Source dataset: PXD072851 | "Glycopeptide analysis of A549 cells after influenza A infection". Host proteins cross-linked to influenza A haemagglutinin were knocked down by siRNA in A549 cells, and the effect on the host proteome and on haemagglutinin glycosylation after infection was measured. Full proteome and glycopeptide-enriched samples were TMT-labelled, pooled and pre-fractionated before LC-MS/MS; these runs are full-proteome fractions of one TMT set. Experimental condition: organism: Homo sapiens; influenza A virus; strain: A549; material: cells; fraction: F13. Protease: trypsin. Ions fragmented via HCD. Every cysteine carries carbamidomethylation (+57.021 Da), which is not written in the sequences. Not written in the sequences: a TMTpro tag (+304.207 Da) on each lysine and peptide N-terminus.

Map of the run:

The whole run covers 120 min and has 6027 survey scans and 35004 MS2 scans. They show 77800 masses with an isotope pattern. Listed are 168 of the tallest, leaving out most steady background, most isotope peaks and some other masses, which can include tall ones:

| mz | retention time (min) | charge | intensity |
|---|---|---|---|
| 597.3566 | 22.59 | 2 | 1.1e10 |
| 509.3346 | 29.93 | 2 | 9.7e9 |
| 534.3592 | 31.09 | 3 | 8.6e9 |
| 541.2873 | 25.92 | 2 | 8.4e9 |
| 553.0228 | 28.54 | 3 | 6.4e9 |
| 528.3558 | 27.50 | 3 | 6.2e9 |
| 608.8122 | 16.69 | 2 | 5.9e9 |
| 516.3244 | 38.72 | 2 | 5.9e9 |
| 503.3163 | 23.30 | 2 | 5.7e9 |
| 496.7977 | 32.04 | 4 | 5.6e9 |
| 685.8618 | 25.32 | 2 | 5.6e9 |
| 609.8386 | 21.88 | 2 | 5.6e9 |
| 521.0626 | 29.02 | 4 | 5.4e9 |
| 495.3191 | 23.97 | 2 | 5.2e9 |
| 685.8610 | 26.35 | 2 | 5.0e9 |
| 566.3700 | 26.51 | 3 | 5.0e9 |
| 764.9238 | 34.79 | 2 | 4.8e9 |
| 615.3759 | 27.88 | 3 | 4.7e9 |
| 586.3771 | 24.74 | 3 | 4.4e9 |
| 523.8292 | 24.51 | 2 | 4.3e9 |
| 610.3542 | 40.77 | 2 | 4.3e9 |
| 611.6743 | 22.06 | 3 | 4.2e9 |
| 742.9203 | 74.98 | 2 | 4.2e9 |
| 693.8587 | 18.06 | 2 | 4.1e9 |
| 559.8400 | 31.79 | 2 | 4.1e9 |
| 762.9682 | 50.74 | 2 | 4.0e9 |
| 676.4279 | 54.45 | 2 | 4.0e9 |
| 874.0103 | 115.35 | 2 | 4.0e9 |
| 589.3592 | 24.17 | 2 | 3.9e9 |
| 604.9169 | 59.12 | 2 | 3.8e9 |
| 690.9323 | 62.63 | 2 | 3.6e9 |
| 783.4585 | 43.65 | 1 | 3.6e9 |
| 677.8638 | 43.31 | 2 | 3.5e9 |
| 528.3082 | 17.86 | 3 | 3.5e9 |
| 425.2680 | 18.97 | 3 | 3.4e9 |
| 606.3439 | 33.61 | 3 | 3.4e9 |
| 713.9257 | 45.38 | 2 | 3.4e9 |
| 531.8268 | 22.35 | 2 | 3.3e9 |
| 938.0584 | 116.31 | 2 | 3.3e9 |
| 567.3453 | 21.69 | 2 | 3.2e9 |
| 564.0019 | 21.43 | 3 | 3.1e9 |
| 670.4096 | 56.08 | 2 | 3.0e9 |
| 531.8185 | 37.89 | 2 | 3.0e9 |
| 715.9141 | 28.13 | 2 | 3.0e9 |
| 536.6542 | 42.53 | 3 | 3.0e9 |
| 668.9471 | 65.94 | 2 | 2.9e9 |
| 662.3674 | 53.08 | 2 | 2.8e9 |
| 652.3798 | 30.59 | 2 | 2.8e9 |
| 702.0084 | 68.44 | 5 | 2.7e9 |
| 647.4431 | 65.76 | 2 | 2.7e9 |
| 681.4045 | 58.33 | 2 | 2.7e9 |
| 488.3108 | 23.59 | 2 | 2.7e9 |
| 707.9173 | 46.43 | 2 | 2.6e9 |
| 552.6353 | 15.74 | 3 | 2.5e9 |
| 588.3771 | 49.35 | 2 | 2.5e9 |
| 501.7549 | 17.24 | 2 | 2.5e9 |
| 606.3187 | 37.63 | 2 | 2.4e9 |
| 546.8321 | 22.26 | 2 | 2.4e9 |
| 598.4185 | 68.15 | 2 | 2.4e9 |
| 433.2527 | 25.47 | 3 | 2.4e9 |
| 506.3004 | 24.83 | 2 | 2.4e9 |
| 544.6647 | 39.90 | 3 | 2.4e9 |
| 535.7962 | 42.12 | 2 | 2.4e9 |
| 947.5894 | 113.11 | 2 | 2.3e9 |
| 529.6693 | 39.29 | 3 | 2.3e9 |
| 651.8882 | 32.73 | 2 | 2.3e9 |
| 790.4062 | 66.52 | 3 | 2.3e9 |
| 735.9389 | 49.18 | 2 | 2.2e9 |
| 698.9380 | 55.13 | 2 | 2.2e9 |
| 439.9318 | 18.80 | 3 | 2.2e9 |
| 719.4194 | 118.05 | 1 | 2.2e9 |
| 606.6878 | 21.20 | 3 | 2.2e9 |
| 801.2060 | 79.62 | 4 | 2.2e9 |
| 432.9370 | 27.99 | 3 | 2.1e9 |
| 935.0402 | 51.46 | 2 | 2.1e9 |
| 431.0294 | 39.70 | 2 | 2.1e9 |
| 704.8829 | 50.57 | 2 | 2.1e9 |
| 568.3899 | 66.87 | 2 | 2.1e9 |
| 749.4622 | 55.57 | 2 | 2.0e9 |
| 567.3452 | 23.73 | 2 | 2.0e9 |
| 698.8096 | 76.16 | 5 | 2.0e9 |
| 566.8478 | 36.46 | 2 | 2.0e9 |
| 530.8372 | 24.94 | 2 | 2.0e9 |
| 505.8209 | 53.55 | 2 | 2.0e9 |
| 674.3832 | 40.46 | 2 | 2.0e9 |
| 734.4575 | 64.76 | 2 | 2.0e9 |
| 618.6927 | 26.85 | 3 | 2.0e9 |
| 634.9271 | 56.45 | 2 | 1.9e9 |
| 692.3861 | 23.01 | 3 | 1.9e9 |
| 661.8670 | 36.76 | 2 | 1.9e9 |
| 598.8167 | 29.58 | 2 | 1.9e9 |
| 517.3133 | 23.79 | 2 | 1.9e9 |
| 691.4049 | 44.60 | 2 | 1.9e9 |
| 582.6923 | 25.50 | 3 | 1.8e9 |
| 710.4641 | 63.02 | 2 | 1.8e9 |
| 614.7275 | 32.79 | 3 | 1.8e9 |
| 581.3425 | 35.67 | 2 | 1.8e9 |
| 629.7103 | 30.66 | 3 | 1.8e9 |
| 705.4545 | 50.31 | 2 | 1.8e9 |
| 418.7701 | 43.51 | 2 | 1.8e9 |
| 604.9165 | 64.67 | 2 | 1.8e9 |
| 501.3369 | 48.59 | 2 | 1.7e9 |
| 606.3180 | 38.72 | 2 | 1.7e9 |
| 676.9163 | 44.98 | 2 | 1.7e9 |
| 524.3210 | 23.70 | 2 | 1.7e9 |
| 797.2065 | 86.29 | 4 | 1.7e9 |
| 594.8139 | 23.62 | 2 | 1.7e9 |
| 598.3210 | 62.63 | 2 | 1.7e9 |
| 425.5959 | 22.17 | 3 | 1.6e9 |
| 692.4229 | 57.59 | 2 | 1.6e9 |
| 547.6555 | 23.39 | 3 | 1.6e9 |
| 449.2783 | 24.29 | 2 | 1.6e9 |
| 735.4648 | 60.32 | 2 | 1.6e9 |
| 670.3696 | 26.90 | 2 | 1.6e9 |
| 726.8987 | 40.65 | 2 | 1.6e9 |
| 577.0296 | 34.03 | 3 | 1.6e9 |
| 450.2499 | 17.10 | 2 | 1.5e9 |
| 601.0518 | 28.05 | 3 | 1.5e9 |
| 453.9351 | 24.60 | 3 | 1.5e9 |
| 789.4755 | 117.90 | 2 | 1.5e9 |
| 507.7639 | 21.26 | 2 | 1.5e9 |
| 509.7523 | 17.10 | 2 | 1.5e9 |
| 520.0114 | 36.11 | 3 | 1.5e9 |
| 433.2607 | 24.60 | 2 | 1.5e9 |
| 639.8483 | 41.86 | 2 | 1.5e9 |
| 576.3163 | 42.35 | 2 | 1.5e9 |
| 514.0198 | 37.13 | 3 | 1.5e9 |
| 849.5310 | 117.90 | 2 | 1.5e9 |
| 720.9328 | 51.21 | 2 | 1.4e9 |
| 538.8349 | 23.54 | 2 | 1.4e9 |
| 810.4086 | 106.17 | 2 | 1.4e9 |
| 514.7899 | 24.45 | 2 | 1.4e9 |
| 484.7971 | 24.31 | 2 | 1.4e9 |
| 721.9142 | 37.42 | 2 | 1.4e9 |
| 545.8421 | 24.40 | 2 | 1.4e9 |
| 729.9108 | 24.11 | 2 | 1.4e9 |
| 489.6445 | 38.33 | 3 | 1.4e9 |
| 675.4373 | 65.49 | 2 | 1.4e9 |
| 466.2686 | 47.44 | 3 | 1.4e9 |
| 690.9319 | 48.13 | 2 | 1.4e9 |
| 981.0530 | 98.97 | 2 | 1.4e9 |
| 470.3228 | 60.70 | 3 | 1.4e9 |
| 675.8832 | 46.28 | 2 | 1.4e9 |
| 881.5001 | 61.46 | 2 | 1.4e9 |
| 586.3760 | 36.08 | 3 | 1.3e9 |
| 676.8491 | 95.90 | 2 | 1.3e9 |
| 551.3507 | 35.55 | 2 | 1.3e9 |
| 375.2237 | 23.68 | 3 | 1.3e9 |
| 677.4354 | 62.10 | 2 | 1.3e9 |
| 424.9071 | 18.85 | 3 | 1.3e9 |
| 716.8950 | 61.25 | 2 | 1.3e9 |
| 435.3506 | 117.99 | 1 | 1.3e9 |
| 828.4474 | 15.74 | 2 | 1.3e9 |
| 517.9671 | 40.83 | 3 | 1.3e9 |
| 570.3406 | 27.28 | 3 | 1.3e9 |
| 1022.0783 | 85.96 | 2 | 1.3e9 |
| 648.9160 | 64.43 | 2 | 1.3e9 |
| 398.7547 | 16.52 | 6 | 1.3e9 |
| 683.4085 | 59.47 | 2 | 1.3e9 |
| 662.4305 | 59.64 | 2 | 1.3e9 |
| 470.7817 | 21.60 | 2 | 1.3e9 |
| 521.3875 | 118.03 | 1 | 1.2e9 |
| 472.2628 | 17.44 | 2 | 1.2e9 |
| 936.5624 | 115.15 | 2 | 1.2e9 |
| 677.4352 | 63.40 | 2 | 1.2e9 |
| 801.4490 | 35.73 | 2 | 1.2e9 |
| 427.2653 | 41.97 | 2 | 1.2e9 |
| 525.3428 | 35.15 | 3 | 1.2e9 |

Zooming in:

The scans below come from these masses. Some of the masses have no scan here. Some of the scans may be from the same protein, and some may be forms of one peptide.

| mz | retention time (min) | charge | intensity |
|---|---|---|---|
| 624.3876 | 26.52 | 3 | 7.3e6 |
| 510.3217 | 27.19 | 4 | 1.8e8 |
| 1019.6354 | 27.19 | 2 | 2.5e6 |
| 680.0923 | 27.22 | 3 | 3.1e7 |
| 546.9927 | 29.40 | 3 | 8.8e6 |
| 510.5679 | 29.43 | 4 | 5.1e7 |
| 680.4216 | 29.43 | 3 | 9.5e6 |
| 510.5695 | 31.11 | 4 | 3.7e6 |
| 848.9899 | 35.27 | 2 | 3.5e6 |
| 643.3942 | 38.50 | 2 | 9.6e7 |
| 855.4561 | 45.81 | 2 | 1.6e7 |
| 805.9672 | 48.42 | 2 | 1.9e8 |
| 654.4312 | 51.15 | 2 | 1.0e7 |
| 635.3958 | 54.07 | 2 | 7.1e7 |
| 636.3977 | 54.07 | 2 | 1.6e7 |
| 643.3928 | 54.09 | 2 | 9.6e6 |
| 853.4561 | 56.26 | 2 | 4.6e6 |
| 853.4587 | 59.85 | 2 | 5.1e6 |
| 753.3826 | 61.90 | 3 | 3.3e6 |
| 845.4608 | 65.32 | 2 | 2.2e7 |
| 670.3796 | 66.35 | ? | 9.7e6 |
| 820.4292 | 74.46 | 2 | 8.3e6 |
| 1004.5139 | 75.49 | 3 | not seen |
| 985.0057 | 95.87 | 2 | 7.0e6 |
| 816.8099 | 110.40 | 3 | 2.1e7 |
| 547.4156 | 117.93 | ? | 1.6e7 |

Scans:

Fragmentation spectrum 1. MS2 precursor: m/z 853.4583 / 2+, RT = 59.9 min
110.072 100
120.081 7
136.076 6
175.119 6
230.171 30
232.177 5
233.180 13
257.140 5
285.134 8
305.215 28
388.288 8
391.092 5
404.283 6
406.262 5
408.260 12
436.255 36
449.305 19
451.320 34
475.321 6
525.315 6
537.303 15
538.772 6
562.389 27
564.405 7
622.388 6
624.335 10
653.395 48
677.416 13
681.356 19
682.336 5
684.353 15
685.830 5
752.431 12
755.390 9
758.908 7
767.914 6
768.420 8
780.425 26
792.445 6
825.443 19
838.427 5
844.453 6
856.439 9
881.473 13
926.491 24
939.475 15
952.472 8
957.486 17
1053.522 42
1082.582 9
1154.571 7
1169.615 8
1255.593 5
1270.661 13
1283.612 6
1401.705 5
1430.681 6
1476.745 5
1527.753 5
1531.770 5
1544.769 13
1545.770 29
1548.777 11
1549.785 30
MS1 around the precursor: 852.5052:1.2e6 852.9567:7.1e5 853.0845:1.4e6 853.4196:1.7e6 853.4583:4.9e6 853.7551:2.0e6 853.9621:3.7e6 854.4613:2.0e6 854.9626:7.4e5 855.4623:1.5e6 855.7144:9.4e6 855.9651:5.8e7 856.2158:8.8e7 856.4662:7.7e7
Proposed peptides:
#1 MTSGVTGDW[Oxidation]K | very likely
Source protein: NADH-ubiquinone oxidoreductase 75 kDa subunit, mitochondrial (NDUFS1, P28331)
Peak identities: {"cleaved tag": 305.215, "a1+": 408.260, "b1+": 436.255, "y1+": 451.320, "b2+": 537.303, "b3+": 624.335, "y2+": 653.395, "b4+": 681.356, "a5+": 752.431, "y3+": 768.420, "b5+": 780.425, "y4+": 825.443, "p-H2O++": 844.453, "b6+": 881.473, "y5+": 926.491, "b8+": 1053.522, "y7+": 1082.582, "y8+": 1169.615, "b9+": 1255.593, "y9+": 1270.661}

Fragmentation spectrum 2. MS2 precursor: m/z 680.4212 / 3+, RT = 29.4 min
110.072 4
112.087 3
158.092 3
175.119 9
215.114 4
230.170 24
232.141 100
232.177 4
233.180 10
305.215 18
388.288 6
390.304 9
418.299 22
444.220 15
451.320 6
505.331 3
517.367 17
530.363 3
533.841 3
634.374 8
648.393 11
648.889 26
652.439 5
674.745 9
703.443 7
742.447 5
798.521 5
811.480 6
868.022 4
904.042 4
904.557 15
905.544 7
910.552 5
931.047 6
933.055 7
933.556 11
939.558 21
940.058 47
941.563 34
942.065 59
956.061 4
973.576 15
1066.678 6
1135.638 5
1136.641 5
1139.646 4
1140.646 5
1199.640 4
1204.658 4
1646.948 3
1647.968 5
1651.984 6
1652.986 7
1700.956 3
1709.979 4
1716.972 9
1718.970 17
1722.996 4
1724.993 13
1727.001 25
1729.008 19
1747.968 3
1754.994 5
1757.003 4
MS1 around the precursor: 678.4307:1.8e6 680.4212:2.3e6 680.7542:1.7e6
Proposed peptides:
#1 LSEKPKPN[Deamidated]GR | near certain
Source protein: Protein LYRIC (MTDH, Q86UE4)
Peak identities: {"immonium R-NH3": 112.087, "y1-NH3+": 158.092, "y1+": 175.119, "y2-NH3+": 215.114, "y2+": 232.141, "cleaved tag": 305.215, "a1+": 390.304, "b1+": 418.299, "y4+": 444.220, "b2+": 505.331, "b4++": 533.841, "b3+": 634.374, "p-NH3+++": 674.745, "y7++": 703.443, "PKPN[Deamidated] internal": 742.447, "b6++": 798.521, "y9++": 811.480, "b8++": 904.557, "y6+": 973.576, "b4+": 1066.678}

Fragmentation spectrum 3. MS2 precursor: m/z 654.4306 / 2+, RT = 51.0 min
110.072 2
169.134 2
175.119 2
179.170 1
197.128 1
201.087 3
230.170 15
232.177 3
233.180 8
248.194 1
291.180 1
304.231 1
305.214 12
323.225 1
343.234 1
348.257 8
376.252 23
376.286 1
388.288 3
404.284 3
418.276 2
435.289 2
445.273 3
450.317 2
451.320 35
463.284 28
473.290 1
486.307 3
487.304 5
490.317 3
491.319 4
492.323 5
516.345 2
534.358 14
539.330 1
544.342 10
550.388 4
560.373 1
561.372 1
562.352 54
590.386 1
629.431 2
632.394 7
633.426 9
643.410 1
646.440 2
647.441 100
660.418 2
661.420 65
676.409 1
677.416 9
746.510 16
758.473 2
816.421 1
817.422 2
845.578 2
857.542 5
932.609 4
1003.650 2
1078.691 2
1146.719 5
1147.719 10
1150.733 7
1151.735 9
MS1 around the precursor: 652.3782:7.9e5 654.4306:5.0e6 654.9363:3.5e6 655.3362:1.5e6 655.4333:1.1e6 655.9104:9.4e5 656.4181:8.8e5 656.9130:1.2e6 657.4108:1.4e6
Proposed peptides:
#1 ASVVPVK | near certain
Source protein: Isoform 2 of ATP synthase F(0) complex subunit f, mitochondrial (ATP5MF, P56134-2)
Peak identities: {"VP-CO internal": 169.134, "VP internal": 197.128, "cleaved tag": 305.214, "a1+": 348.257, "b1+": 376.252, "a2+": 435.289, "b2-H2O+": 445.273, "y1+": 451.320, "b2+": 463.284, "a3+": 534.358, "b3-H2O+": 544.342, "y2+": 550.388, "b3+": 562.352, "y3-H2O+": 629.431, "a4+": 633.426, "b4-H2O+": 643.410, "y3+": 647.441, "b4+": 661.420, "y4+": 746.510, "b5+": 758.473, "y5+": 845.578, "b6+": 857.542, "y6+": 932.609}

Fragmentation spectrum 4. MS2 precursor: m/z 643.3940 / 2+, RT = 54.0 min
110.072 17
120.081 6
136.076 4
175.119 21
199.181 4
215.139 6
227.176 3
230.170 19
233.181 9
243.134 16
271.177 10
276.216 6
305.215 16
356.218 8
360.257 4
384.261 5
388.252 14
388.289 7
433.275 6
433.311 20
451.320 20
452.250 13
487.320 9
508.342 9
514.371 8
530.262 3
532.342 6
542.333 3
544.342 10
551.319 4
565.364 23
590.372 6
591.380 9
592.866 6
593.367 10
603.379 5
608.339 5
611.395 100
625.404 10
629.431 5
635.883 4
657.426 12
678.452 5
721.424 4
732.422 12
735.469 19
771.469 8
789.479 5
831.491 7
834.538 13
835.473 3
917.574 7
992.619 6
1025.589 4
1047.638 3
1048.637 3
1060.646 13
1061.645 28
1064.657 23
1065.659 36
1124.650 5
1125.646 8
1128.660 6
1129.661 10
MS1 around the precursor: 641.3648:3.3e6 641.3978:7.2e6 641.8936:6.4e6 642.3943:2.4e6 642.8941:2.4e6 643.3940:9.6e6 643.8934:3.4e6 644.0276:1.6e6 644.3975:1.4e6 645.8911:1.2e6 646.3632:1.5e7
Proposed peptides:
#1 M[Oxidation]VGGIGK | likely
#2 M[Oxidation]VGIGGK | long shot
The peaks leave doubt about the order of one residue pair.
Source protein: Nucleoprotein (NP, A0A2Z5D3F3, Influenza A virus), if the peptide is right
Peak identities under the best match: {"cleaved tag": 305.215, "y1-H2O+": 433.311, "y1+": 451.320, "b1+": 452.250, "b2-CH4SO+": 487.320, "y2+": 508.342, "b3-CH4SO+": 544.342, "b2+": 551.319, "b3+": 608.339, "p-CH4SO++": 611.395, "y4+": 678.452, "y5+": 735.469, "b6-CH4SO+": 771.469, "y6+": 834.538, "b6+": 835.473}

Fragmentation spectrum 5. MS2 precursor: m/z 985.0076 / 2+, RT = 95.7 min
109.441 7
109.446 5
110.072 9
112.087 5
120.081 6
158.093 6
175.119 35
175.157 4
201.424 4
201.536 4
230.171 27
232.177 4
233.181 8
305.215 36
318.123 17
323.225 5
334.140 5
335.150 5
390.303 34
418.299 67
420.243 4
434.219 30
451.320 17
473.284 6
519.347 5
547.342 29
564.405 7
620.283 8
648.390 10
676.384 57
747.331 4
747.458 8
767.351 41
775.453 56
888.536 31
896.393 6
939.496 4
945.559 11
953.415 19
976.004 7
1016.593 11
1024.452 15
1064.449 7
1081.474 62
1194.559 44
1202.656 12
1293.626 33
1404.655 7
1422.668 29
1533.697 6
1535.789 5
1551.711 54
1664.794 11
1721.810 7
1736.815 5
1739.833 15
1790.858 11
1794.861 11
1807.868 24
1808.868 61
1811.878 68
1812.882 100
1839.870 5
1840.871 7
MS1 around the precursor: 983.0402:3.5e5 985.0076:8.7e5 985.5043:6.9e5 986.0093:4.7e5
Proposed peptides:
#1 IEEVIGAGEFGEVCR | near certain
Source protein: Ephrin type-B receptor 3 (EPHB3, P54753) (or a close relative)
Peak identities: {"immonium R-NH3": 112.087, "immonium F": 120.081, "y1-NH3+": 158.093, "y1+": 175.119, "cleaved tag": 305.215, "y2-NH3+": 318.123, "GEF internal": 334.140, "y2+": 335.150, "a1+": 390.303, "b1+": 418.299, "y3+": 434.219, "a2+": 519.347, "b2+": 547.342, "y5+": 620.283, "a3+": 648.390, "b3+": 676.384, "a4+": 747.458, "y6+": 767.351, "b4+": 775.453, "b5+": 888.536, "y7+": 896.393, "b6+": 945.559, "y8+": 953.415, "p-H2O++": 976.004, "b7+": 1016.593, "y9+": 1024.452, "y10-NH3+": 1064.449, "y10+": 1081.474, "y11+": 1194.559, "b9+": 1202.656, "y12+": 1293.626, "y13-H2O+": 1404.655, "y13+": 1422.668, "y14-H2O+": 1533.697, "b12+": 1535.789, "y14+": 1551.711}

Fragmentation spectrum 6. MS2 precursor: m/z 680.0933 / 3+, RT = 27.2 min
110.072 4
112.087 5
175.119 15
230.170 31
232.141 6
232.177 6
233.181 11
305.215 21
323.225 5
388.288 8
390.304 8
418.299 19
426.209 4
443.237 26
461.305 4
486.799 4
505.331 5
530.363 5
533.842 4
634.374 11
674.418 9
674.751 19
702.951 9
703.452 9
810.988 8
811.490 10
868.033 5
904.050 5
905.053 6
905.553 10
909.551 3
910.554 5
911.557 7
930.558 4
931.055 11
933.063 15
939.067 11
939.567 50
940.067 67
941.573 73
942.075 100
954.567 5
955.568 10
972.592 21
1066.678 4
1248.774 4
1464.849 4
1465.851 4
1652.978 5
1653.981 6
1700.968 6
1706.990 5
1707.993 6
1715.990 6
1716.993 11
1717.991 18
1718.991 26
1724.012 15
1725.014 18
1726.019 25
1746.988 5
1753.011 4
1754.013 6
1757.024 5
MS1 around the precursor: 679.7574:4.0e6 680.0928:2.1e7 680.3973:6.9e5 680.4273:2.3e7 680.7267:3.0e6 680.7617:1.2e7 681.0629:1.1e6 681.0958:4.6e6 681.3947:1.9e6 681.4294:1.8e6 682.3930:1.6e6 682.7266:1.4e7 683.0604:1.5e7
Compared with scan 2, the neutral mass is about 0.98 Da lighter. The peaks in common include that scan's b1+, b2+, b3+, b4+, b4++, y1+ and y2+. Shifted by that mass, divided by the ion's charge: scan 2's y4+ to 443.237, y6+ to 972.592, y7++ to 702.951, y9++ to 810.988.
Proposed peptides:
#1 LSEKPKPNGR | near certain
Source protein: Protein LYRIC (MTDH, Q86UE4)
Peak identities: {"immonium R-NH3": 112.087, "y1+": 175.119, "y2+": 232.141, "cleaved tag": 305.215, "a1+": 390.304, "b1+": 418.299, "y4-NH3+": 426.209, "y4+": 443.237, "y6++": 486.799, "b2+": 505.331, "b4++": 533.842, "b3+": 634.374, "p-NH3+++": 674.418, "p-NH3+++ isotope": 674.751, "y7++": 702.951, "y7++ isotope": 703.452, "y9++": 810.988, "y9++ isotope": 811.490, "y6-NH3+": 955.568, "y6+": 972.592, "b4+": 1066.678}

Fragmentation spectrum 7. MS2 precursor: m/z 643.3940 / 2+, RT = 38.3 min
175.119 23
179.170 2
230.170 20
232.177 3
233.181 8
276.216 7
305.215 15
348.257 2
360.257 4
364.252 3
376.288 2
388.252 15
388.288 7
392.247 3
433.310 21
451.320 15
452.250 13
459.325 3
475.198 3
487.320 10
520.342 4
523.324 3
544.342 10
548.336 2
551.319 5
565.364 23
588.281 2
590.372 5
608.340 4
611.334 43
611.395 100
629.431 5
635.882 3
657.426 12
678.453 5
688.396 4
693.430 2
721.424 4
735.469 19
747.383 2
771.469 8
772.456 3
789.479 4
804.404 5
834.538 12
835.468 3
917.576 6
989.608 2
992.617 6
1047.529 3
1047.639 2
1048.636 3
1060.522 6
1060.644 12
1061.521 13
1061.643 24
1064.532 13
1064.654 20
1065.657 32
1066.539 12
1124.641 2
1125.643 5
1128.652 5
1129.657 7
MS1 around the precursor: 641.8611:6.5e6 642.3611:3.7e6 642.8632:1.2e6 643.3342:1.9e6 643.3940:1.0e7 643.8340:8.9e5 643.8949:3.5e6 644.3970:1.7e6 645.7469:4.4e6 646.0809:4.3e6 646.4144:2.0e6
Proposed peptides:
#1 M[Oxidation]VGIGGK | toss-up
#2 M[Oxidation]VGGIGK | long shot
The peaks leave doubt about the order of one residue pair.
Peak identities under the best match: {"cleaved tag": 305.215, "y1-H2O+": 433.310, "y1+": 451.320, "b1+": 452.250, "b2-CH4SO+": 487.320, "a2+": 523.324, "b3-CH4SO+": 544.342, "y3-NH3+": 548.336, "b2+": 551.319, "y3+": 565.364, "b3+": 608.340, "p-CH4SO++": 611.395, "b4-CH4SO+": 657.426, "y4+": 678.453, "a4+": 693.430, "b4+": 721.424, "y5+": 735.469, "b6-CH4SO+": 771.469, "y6+": 834.538, "b6+": 835.468}

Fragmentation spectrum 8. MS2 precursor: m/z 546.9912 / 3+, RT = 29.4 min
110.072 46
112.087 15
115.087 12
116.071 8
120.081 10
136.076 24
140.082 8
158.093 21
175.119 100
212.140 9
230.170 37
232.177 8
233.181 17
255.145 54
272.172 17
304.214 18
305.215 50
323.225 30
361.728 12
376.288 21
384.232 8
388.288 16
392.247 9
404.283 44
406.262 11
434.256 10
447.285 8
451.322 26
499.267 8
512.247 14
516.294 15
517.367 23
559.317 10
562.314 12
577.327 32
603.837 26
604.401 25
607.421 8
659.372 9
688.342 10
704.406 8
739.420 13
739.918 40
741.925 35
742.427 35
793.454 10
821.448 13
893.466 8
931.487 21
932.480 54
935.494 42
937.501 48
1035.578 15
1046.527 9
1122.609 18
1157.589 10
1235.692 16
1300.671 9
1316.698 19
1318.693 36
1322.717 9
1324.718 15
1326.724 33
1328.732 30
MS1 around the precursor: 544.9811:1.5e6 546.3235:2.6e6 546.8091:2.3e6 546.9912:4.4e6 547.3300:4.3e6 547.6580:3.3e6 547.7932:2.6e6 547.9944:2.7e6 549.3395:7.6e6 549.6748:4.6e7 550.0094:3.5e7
Proposed peptides:
#1 VISPSEDRK | very likely
Source protein: Protein kinase C alpha type (PRKCA, P17252)
Peak identities: {"immonium R-NH3": 112.087, "y2++": 304.214, "cleaved tag": 305.215, "y3++": 361.728, "a1+": 376.288, "b1+": 404.283, "y1+": 451.322, "b2+": 517.367, "b3+": 604.401, "y2+": 607.421, "y6+": 1035.578, "y7+": 1122.609, "y8+": 1235.692}

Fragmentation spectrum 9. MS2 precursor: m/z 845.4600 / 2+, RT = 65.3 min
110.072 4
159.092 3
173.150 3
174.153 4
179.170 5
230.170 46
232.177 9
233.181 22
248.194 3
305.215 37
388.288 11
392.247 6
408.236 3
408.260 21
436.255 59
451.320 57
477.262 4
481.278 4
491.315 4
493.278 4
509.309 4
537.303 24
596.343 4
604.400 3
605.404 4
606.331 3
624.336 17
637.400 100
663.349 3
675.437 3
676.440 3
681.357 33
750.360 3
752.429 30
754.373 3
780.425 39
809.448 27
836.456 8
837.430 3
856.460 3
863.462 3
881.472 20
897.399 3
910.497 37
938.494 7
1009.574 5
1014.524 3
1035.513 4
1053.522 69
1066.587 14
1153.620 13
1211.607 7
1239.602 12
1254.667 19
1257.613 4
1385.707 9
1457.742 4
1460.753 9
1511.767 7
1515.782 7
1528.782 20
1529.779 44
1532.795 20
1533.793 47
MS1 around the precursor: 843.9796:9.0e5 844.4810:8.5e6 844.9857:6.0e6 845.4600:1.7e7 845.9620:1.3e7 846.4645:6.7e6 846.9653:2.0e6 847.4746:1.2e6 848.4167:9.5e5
Against scan 1, this peptide measures about 16.00 Da lighter. The peaks in common include that scan's b1+, b2+, b3+, b4+, b5+, b6+, b8+ and y1+. Shifted by that mass: that scan's b9+ to 1239.602, y2+ to 637.400, y3+ to 752.429, y4+ to 809.448, y5+ to 910.497.
Proposed peptides:
#1 MTSGVTGDWK | near certain
Source protein: NADH-ubiquinone oxidoreductase 75 kDa subunit, mitochondrial (NDUFS1, P28331)
Peak identities: {"immonium W": 159.092, "cleaved tag": 305.215, "a1+": 408.260, "b1+": 436.255, "y1+": 451.320, "a2+": 509.309, "b2+": 537.303, "a3+": 596.343, "b3-H2O+": 606.331, "b3+": 624.336, "y2+": 637.400, "b4-H2O+": 663.349, "b4+": 681.357, "y3+": 752.429, "b5+": 780.425, "y4+": 809.448, "p-H2O++": 836.456, "b6-H2O+": 863.462, "b6+": 881.472, "y5+": 910.497, "b7+": 938.494, "y6+": 1009.574, "b8-H2O+": 1035.513, "b8+": 1053.522, "y7+": 1066.587, "y8+": 1153.620, "a9+": 1211.607, "b9+": 1239.602, "y9+": 1254.667}

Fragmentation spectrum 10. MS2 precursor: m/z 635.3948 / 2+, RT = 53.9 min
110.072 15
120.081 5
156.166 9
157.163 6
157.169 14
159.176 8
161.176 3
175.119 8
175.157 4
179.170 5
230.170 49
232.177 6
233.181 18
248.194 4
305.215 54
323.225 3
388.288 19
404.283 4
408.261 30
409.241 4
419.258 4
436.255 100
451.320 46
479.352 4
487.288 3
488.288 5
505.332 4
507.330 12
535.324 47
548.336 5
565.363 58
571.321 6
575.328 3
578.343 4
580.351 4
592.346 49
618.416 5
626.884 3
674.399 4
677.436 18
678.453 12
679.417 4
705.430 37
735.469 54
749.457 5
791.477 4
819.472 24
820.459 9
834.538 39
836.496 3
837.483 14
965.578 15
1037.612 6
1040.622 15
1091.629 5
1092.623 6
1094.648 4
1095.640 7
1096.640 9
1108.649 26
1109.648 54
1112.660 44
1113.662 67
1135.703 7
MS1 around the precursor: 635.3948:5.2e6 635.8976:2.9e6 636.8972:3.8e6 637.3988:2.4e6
Proposed peptides:
#1 MVGIGGK | likely
Peak identities: {"cleaved tag": 305.215, "a1+": 408.261, "b1+": 436.255, "y1+": 451.320, "a2+": 507.330, "b2+": 535.324, "y3-NH3+": 548.336, "y3+": 565.363, "b3+": 592.346, "p-NH3++": 626.884, "a4+": 677.436, "y4+": 678.453, "b4+": 705.430, "y5+": 735.469, "a6+": 791.477, "b6+": 819.472, "y6+": 834.538}

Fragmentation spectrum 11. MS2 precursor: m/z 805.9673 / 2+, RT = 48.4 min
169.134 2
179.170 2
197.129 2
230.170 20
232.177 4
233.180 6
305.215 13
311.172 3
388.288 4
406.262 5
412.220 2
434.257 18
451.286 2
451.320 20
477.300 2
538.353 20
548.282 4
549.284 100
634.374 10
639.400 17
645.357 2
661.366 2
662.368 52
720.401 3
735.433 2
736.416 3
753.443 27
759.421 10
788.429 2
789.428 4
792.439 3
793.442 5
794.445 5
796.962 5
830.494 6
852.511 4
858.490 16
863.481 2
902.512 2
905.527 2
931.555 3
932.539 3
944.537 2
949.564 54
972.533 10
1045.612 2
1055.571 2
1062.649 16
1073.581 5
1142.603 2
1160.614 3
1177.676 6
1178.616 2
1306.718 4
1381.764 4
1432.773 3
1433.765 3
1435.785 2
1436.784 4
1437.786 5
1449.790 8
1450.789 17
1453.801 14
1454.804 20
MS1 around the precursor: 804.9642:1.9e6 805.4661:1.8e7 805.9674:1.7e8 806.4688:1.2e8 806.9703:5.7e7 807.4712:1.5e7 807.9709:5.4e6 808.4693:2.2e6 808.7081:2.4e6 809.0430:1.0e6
Proposed peptides:
#1 EDLPVNTSK | near certain
Source protein: Protein LYRIC (MTDH, Q86UE4)
Peak identities: {"PV-CO internal": 169.134, "PV internal": 197.129, "cleaved tag": 305.215, "PVN internal": 311.172, "a1+": 406.262, "PVNT internal": 412.220, "b1+": 434.257, "y1+": 451.320, "y2+": 538.353, "b2+": 549.284, "a3+": 634.374, "y3+": 639.400, "b3+": 662.368, "y4-H2O+": 735.433, "y4-NH3+": 736.416, "y4+": 753.443, "b4+": 759.421, "p-H2O++": 796.962, "a5+": 830.494, "y5+": 852.511, "b5+": 858.490, "y6-H2O+": 931.555, "y6-NH3+": 932.539, "a6+": 944.537, "y6+": 949.564, "b6+": 972.533, "y7-NH3+": 1045.612, "b7-H2O+": 1055.571, "y7+": 1062.649, "b7+": 1073.581, "b8-H2O+": 1142.603, "b8+": 1160.614, "y8+": 1177.676}

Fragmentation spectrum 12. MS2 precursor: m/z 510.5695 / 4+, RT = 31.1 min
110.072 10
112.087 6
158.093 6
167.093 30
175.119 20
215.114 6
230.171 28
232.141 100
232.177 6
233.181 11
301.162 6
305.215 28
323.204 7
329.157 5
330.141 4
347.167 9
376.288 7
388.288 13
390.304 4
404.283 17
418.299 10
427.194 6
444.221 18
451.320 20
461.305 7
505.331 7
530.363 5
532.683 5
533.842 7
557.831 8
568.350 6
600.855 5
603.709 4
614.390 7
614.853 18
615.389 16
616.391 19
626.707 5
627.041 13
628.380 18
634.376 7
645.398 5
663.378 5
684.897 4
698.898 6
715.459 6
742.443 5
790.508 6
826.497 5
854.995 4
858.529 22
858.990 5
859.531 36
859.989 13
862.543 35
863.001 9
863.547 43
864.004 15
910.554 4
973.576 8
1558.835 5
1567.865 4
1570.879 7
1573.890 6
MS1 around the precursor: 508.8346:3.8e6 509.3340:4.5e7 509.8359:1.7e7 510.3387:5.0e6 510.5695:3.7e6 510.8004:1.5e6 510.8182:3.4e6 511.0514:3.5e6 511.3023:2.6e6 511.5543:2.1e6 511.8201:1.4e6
The same neutral mass as scan 2, in a different charge state, but 2 min later. Shared peaks include scan 2's b1+, b2+, b3+, b4++, y1+, y2+, y4+ and y6+.
Proposed peptides:
#1 LSEKPKPN[Deamidated]GR | near certain
Source protein: Protein LYRIC (MTDH, Q86UE4)
Peak identities: {"immonium R-NH3": 112.087, "y1-NH3+": 158.093, "y1+": 175.119, "y2-NH3+": 215.114, "y2+": 232.141, "cleaved tag": 305.215, "y3-H2O+": 329.157, "y3-NH3+": 330.141, "y3+": 347.167, "a1+": 390.304, "b1+": 418.299, "y4-NH3+": 427.194, "y4+": 444.221, "b2+": 505.331, "b6+++": 532.683, "b4++": 533.842, "b3+": 634.376, "PKPN[Deamidated] internal": 742.443, "y6+": 973.576}

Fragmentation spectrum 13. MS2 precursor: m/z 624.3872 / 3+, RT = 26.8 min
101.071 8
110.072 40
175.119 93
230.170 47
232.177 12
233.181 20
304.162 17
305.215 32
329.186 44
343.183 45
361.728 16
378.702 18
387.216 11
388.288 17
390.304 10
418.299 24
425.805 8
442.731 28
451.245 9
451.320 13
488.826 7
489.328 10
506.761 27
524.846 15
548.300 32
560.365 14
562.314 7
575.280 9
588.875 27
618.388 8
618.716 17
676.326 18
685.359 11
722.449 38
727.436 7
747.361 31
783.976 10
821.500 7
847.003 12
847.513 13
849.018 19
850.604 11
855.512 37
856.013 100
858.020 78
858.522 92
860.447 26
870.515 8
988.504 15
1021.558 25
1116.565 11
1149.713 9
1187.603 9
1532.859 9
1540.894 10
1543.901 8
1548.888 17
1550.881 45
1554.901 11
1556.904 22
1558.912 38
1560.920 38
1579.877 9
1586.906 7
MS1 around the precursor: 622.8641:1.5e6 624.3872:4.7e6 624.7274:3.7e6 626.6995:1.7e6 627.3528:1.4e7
Proposed peptides:
#1 LKPSDKDR | likely
Source protein: Protein kinase C alpha type (PRKCA, P17252), if the peptide is right
Peak identities: {"y1+": 175.119, "cleaved tag": 305.215, "y3++": 361.728, "a1+": 390.304, "b1+": 418.299, "b2++": 425.805, "p-H2O+++": 618.388, "p-NH3+++": 618.716, "y3+": 722.449, "y7++": 727.436, "b7++": 849.018, "b2+": 850.604, "y6+": 1021.558, "b5+": 1149.713}
Looks chimeric with: QDHAQQLATAAEER/3 at m/z 624.66, with y2+ 304.162, b2+ 548.300, y5+ 575.280, y6+ 676.326, b3+ 685.359, y7+ 747.361, y8+ 860.447, y9+ 988.504, y10+ 1116.565, y11+ 1187.603

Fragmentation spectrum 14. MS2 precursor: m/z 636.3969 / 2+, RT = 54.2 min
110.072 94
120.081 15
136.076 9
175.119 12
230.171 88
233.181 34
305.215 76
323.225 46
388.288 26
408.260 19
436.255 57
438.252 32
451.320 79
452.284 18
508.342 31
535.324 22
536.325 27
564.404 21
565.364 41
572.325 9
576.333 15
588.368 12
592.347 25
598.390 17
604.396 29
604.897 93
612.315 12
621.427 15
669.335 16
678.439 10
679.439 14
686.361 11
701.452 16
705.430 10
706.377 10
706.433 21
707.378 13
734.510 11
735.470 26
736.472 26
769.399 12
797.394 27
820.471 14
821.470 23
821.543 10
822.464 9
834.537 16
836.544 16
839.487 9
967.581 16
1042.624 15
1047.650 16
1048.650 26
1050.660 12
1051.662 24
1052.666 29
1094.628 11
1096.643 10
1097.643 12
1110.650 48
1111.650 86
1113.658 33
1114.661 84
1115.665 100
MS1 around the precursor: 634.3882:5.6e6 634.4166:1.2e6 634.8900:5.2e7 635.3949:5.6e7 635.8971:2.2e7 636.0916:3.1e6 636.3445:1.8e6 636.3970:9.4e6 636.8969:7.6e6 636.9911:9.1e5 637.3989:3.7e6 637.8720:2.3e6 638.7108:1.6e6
Proposed peptides:
#1 MVGGIGK isolated at M+2 | very likely
Source protein: Nucleoprotein (NP, A0A2Z5D3F3, Influenza A virus)
Peak identities: {"cleaved tag": 305.215, "a1+": 408.260, "b1+": 436.255, "y1+": 451.320, "y2+": 508.342, "b2+": 535.324, "b2+ isotope": 536.325, "b3+": 592.347, "y3-NH3+": 604.396, "y3+": 621.427, "y5+": 735.470, "y5+ isotope": 736.472, "y6+": 834.537}

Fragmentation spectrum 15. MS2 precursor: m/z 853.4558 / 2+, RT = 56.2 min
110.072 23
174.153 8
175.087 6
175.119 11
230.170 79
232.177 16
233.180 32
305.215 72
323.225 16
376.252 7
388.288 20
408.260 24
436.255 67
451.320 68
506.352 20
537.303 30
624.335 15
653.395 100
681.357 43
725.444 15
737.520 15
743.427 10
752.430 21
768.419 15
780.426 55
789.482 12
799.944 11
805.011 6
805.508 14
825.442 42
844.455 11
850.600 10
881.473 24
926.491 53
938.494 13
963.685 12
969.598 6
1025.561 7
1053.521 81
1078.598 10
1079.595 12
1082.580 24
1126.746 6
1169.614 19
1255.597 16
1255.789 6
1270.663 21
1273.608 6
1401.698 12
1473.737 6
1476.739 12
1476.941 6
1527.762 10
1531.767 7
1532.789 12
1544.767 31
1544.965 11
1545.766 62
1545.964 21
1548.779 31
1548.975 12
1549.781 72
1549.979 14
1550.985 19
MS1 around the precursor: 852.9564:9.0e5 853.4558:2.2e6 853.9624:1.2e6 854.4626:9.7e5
Same precursor as scan 1, but 4 min earlier. The peaks in common include scan 1's y1+, y2+, y3+, y4+, y5+, y7+, y8+ and y9+.
Proposed peptides:
#1 MTSGVTGDW[Oxidation]K | very likely
Source protein: NADH-ubiquinone oxidoreductase 75 kDa subunit, mitochondrial (NDUFS1, P28331)
Peak identities: {"cleaved tag": 305.215, "a1+": 408.260, "b1+": 436.255, "y1+": 451.320, "b2+": 537.303, "b3+": 624.335, "y2+": 653.395, "b4+": 681.357, "a5+": 752.430, "y3+": 768.419, "b5+": 780.426, "y4+": 825.442, "p-H2O++": 844.455, "b6+": 881.473, "y5+": 926.491, "b7+": 938.494, "y6+": 1025.561, "b8+": 1053.521, "y7+": 1082.580, "y8+": 1169.614, "b9+": 1255.597, "y9+": 1270.663}

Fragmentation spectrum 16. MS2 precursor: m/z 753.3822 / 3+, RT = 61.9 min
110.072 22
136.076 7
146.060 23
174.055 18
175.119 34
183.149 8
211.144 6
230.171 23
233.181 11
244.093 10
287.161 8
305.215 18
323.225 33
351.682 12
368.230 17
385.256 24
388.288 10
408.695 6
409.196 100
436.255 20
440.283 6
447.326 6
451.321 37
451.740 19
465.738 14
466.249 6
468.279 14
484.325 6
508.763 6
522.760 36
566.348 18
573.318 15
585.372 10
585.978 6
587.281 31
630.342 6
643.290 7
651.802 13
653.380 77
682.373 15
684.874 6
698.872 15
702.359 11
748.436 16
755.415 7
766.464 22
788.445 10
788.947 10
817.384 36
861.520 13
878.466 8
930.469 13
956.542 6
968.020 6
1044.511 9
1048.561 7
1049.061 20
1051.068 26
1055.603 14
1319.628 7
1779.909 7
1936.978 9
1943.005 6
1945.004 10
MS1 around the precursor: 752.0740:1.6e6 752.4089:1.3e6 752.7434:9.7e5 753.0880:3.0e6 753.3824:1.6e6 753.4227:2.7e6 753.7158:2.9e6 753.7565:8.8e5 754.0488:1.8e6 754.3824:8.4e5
Proposed peptides:
#1 MHEDINEEW[Trp->Kynurenin]ISDK | very likely
Source protein: NADH-ubiquinone oxidoreductase 75 kDa subunit, mitochondrial (NDUFS1, P28331)
Peak identities: {"immonium H": 110.072, "NE internal": 244.093, "b2++": 287.161, "cleaved tag": 305.215, "b3++": 351.682, "b4++": 409.196, "b1+": 436.255, "y1+": 451.321, "b5++": 465.738, "b6++": 522.760, "y2+": 566.348, "b2+": 573.318, "b7++": 587.281, "b8-NH3++": 643.290, "b8++": 651.802, "y3+": 653.380, "b3+": 702.359, "y4+": 766.464, "b4+": 817.384, "b5+": 930.469, "y5+": 956.542, "b6+": 1044.511}

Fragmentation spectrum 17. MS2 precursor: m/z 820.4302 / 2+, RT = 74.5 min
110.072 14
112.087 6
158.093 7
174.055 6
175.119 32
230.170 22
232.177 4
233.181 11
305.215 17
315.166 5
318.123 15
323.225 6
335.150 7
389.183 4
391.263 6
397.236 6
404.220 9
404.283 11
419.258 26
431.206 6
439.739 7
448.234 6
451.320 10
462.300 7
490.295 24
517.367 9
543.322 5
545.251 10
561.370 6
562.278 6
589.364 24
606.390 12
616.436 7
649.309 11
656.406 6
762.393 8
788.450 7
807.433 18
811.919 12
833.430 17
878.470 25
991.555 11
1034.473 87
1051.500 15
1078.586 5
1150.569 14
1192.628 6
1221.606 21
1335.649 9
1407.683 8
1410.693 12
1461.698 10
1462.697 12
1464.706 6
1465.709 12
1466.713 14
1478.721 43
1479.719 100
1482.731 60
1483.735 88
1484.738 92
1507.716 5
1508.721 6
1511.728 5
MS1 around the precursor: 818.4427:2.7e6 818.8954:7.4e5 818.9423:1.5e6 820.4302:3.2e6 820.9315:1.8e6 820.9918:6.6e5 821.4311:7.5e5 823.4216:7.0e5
Proposed peptides:
#1 NAVW[Dioxidation]ALSNLCR | very likely
Source protein: Importin subunit alpha-5 (KPNA1, P52294) (or a close relative)
Peak identities: {"immonium R-NH3": 112.087, "y1-NH3+": 158.093, "y1+": 175.119, "cleaved tag": 305.215, "LSN internal": 315.166, "y2-NH3+": 318.123, "y2+": 335.150, "AVW[Dioxidation] internal": 389.183, "a1+": 391.263, "b1+": 419.258, "y3-NH3+": 431.206, "y3+": 448.234, "a2+": 462.300, "b2+": 490.295, "y4-NH3+": 545.251, "a3+": 561.370, "y4+": 562.278, "b3+": 589.364, "y5+": 649.309, "y6+": 762.393, "b4+": 807.433, "p-NH3++": 811.919, "y7+": 833.430, "b5+": 878.470, "b6+": 991.555, "y8-NH3+": 1034.473, "y8+": 1051.500, "b7+": 1078.586, "y9+": 1150.569, "b8+": 1192.628, "y10+": 1221.606}

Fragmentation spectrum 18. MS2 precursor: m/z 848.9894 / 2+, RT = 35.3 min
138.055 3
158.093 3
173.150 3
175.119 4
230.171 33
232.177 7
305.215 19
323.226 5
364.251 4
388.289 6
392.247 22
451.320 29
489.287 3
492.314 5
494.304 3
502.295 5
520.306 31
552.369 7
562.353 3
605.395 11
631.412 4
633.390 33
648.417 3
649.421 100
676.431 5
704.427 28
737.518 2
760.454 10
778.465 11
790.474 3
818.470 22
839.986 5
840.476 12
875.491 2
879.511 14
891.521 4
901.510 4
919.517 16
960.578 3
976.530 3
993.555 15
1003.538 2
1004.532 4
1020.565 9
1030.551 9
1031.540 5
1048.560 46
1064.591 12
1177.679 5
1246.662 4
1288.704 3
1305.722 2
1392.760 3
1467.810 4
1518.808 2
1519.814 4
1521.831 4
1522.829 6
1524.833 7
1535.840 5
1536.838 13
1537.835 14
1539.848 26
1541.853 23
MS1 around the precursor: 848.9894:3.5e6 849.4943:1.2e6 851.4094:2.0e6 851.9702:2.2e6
Proposed peptides:
#1 SQLANTEPTK | near certain
Source protein: Hypoxia-inducible lipid droplet-associated protein (HILPDA, Q9Y5L2)
Peak identities: {"cleaved tag": 305.215, "a1+": 364.251, "b1+": 392.247, "y1+": 451.320, "a2+": 492.314, "b2-H2O+": 502.295, "b2+": 520.306, "y2+": 552.369, "a3+": 605.395, "y3-H2O+": 631.412, "b3+": 633.390, "y3+": 649.421, "a4+": 676.431, "b4+": 704.427, "y4-H2O+": 760.454, "y4+": 778.465, "a5+": 790.474, "b5+": 818.470, "p-H2O++": 839.986, "p-NH3++": 840.476, "y5+": 879.511, "a6+": 891.521, "b6-H2O+": 901.510, "b6+": 919.517, "y6-NH3+": 976.530, "y6+": 993.555, "a7+": 1020.565, "b7-H2O+": 1030.551, "b7-NH3+": 1031.540, "b7+": 1048.560, "y7+": 1064.591, "y8+": 1177.679, "b9+": 1246.662, "y9-NH3+": 1288.704}

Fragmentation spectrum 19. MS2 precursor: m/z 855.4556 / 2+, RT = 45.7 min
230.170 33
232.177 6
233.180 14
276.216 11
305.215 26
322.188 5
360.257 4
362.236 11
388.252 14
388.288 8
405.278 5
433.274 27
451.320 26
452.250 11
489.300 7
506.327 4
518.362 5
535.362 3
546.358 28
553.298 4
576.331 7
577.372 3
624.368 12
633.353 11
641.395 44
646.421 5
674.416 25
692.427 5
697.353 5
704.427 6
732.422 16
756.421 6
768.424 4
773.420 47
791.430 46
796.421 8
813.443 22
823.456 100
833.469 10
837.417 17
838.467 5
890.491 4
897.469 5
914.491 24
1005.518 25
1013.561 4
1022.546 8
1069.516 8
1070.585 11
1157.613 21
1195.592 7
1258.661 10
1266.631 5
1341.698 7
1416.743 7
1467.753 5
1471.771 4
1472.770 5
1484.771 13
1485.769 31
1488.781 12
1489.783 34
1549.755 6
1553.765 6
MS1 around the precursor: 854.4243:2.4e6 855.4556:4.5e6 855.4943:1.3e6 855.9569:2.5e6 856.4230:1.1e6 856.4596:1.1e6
Proposed peptides:
#1 M[Oxidation]TSGVTGDW[Trp->Kynurenin]K | very likely
Source protein: NADH-ubiquinone oxidoreductase 75 kDa subunit, mitochondrial (NDUFS1, P28331)
Peak identities: {"cleaved tag": 305.215, "y1+": 451.320, "b1+": 452.250, "b2-CH4SO+": 489.300, "b2+": 553.298, "b3-CH4SO+": 576.331, "y2-NH3+": 624.368, "b4-CH4SO+": 633.353, "y2+": 641.395, "b4+": 697.353, "b5-CH4SO+": 732.422, "y3+": 756.421, "a5+": 768.424, "b5+": 796.421, "y4+": 813.443, "p-CH4SO++": 823.456, "b6-CH4SO+": 833.469, "b7-CH4SO+": 890.491, "b6+": 897.469, "y5+": 914.491, "b8-CH4SO+": 1005.518, "y6+": 1013.561, "b8+": 1069.516, "y7+": 1070.585, "y8+": 1157.613, "b9-CH4SO+": 1195.592, "y9+": 1258.661}

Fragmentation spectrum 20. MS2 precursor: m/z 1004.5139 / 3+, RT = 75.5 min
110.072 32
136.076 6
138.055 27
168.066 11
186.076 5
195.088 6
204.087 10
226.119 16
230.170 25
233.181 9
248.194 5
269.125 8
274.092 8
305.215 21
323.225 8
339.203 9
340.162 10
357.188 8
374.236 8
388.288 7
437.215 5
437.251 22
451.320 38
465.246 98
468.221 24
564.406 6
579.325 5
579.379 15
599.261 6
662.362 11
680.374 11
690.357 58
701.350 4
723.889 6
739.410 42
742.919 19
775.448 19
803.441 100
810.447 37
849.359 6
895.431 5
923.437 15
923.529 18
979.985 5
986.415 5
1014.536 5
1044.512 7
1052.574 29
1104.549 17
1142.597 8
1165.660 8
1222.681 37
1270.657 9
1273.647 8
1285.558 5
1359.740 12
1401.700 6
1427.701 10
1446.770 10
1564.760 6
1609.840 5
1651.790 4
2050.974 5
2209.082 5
Proposed peptides:
#1 CPQLPGGGAQMYSHGIELACQK isolated at M+1 | near certain
Source protein: Hsp90 co-chaperone Cdc37-like 1 (CDC37L1, Q7L3B6)
Peak identities: {"immonium H": 110.072, "immonium Y": 136.076, "HG internal": 195.088, "PQ internal": 226.119, "PGGG internal": 269.125, "cleaved tag": 305.215, "PQL internal": 339.203, "PGGGA internal": 340.162, "HGIE internal": 437.215, "a1+": 437.251, "y1+": 451.320, "b1+": 465.246, "PGGGAQ internal": 468.221, "y2+": 579.379, "a3+": 662.362, "y9++": 680.374, "b3+": 690.357, "y10++": 723.889, "y3+": 739.410, "a4+": 775.448, "b4+": 803.441, "y4+": 810.447, "b15++": 923.437, "y5+": 923.529, "b16++": 979.985, "b7+": 1014.536, "b17++": 1044.512, "y6+": 1052.574, "y18++": 1104.549, "b9+": 1142.597, "y7+": 1165.660, "y8+": 1222.681, "b10+": 1270.657, "y21++": 1273.647, "y9+": 1359.740, "b11+": 1401.700, "y10+": 1446.770, "b12+": 1564.760, "y11+": 1609.840, "b13+": 1651.790}

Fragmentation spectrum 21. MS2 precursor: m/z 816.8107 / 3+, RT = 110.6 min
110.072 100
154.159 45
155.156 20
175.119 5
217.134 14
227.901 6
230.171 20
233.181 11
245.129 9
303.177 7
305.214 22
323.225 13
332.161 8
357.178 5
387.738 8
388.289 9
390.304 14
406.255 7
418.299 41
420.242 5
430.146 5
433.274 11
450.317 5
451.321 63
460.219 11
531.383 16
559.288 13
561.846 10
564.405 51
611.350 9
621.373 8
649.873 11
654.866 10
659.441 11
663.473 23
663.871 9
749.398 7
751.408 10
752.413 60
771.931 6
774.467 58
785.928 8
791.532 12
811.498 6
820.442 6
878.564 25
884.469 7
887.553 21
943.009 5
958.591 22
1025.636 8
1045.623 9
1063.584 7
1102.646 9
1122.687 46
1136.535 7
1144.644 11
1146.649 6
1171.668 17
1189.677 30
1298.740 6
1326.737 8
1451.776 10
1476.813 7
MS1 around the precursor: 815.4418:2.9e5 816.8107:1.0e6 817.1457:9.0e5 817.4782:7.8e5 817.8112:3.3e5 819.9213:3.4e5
Proposed peptides:
#1 ILQDIASGSHPFSQVLK | near certain
Source protein: NADH-ubiquinone oxidoreductase 75 kDa subunit, mitochondrial (NDUFS1, P28331)
Peak identities: {"immonium H": 110.072, "PF-CO internal": 217.134, "PF internal": 245.129, "cleaved tag": 305.214, "PFS internal": 332.161, "LQD internal": 357.178, "a1+": 390.304, "b1+": 418.299, "y1+": 451.321, "PFSQ internal": 460.219, "b2+": 531.383, "PFSQV internal": 559.288, "y7++": 561.846, "y2+": 564.405, "y8-H2O++": 621.373, "b10-H2O++": 654.866, "b3+": 659.441, "y3+": 663.473, "b10++": 663.871, "b4+": 774.467, "b12++": 785.928, "y4+": 791.532, "b13-H2O++": 820.442, "y5+": 878.564, "b14-H2O++": 884.469, "b5+": 887.553, "b15++": 943.009, "b6+": 958.591, "y6+": 1025.636, "b7+": 1045.623, "b8+": 1102.646, "y7+": 1122.687, "b9-H2O+": 1171.668, "b9+": 1189.677, "a10+": 1298.740, "b10+": 1326.737}

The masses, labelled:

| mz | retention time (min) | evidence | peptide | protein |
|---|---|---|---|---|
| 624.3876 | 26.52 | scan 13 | LKPSDKDR (uncertain) | PRKCA, if the peptide is right |
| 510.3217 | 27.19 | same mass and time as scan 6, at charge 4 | LSEKPKPNGR | MTDH |
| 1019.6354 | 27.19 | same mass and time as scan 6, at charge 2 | LSEKPKPNGR | MTDH |
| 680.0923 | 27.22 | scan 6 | LSEKPKPNGR | MTDH |
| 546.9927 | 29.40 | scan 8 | VISPSEDRK | PRKCA |
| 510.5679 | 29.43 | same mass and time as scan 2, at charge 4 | LSEKPKPN[Deamidated]GR | MTDH |
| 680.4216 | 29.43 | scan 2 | LSEKPKPN[Deamidated]GR | MTDH |
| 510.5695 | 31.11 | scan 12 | LSEKPKPN[Deamidated]GR | MTDH |
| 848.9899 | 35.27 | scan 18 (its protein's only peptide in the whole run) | SQLANTEPTK | HILPDA (rests on one peptide) |
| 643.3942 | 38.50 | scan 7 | M[Oxidation]VGIGGK (uncertain) | - |
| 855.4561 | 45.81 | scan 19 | M[Oxidation]TSGVTGDW[Trp->Kynurenin]K | NDUFS1 |
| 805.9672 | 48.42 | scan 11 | EDLPVNTSK | MTDH |
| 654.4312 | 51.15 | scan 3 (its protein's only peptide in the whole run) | ASVVPVK | ATP5MF (rests on one peptide) |
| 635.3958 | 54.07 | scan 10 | MVGIGGK (uncertain) | - |
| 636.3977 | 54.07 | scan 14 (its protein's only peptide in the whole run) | MVGGIGK isolated at M+2 | Nucleoprotein (A0A2Z5D3F3) (rests on one peptide) |
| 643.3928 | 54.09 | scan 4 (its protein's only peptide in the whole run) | M[Oxidation]VGGIGK (uncertain) | Nucleoprotein (A0A2Z5D3F3), if the peptide is right (rests on one peptide) |
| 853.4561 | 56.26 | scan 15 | MTSGVTGDW[Oxidation]K | NDUFS1 |
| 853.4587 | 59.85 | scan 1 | MTSGVTGDW[Oxidation]K | NDUFS1 |
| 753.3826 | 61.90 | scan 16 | MHEDINEEW[Trp->Kynurenin]ISDK | NDUFS1 |
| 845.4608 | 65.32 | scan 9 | MTSGVTGDWK | NDUFS1 |
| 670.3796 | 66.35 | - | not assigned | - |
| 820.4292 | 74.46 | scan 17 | NAVW[Dioxidation]ALSNLCR | KPNA1 (or a close relative) |
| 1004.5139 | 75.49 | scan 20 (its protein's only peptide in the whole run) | CPQLPGGGAQMYSHGIELACQK isolated at M+1 | CDC37L1 (rests on one peptide) |
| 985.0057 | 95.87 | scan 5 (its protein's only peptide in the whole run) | IEEVIGAGEFGEVCR | EPHB3 (or a close relative) (rests on one peptide) |
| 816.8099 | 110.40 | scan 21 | ILQDIASGSHPFSQVLK | NDUFS1 |
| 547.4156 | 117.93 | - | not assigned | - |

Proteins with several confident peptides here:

- Scans 1, 9, 15, 16, 19 and 21: 3 peptides of NADH-ubiquinone oxidoreductase 75 kDa subunit, mitochondrial (NDUFS1, P28331). These scans cover residues 277-289, 451-467 and 502-511 of its 727 residues.
- Scans 2, 6, 11 and 12: 2 peptides of Protein LYRIC (MTDH, Q86UE4). These scans cover residues 122-131 and 471-479 of its 582 residues.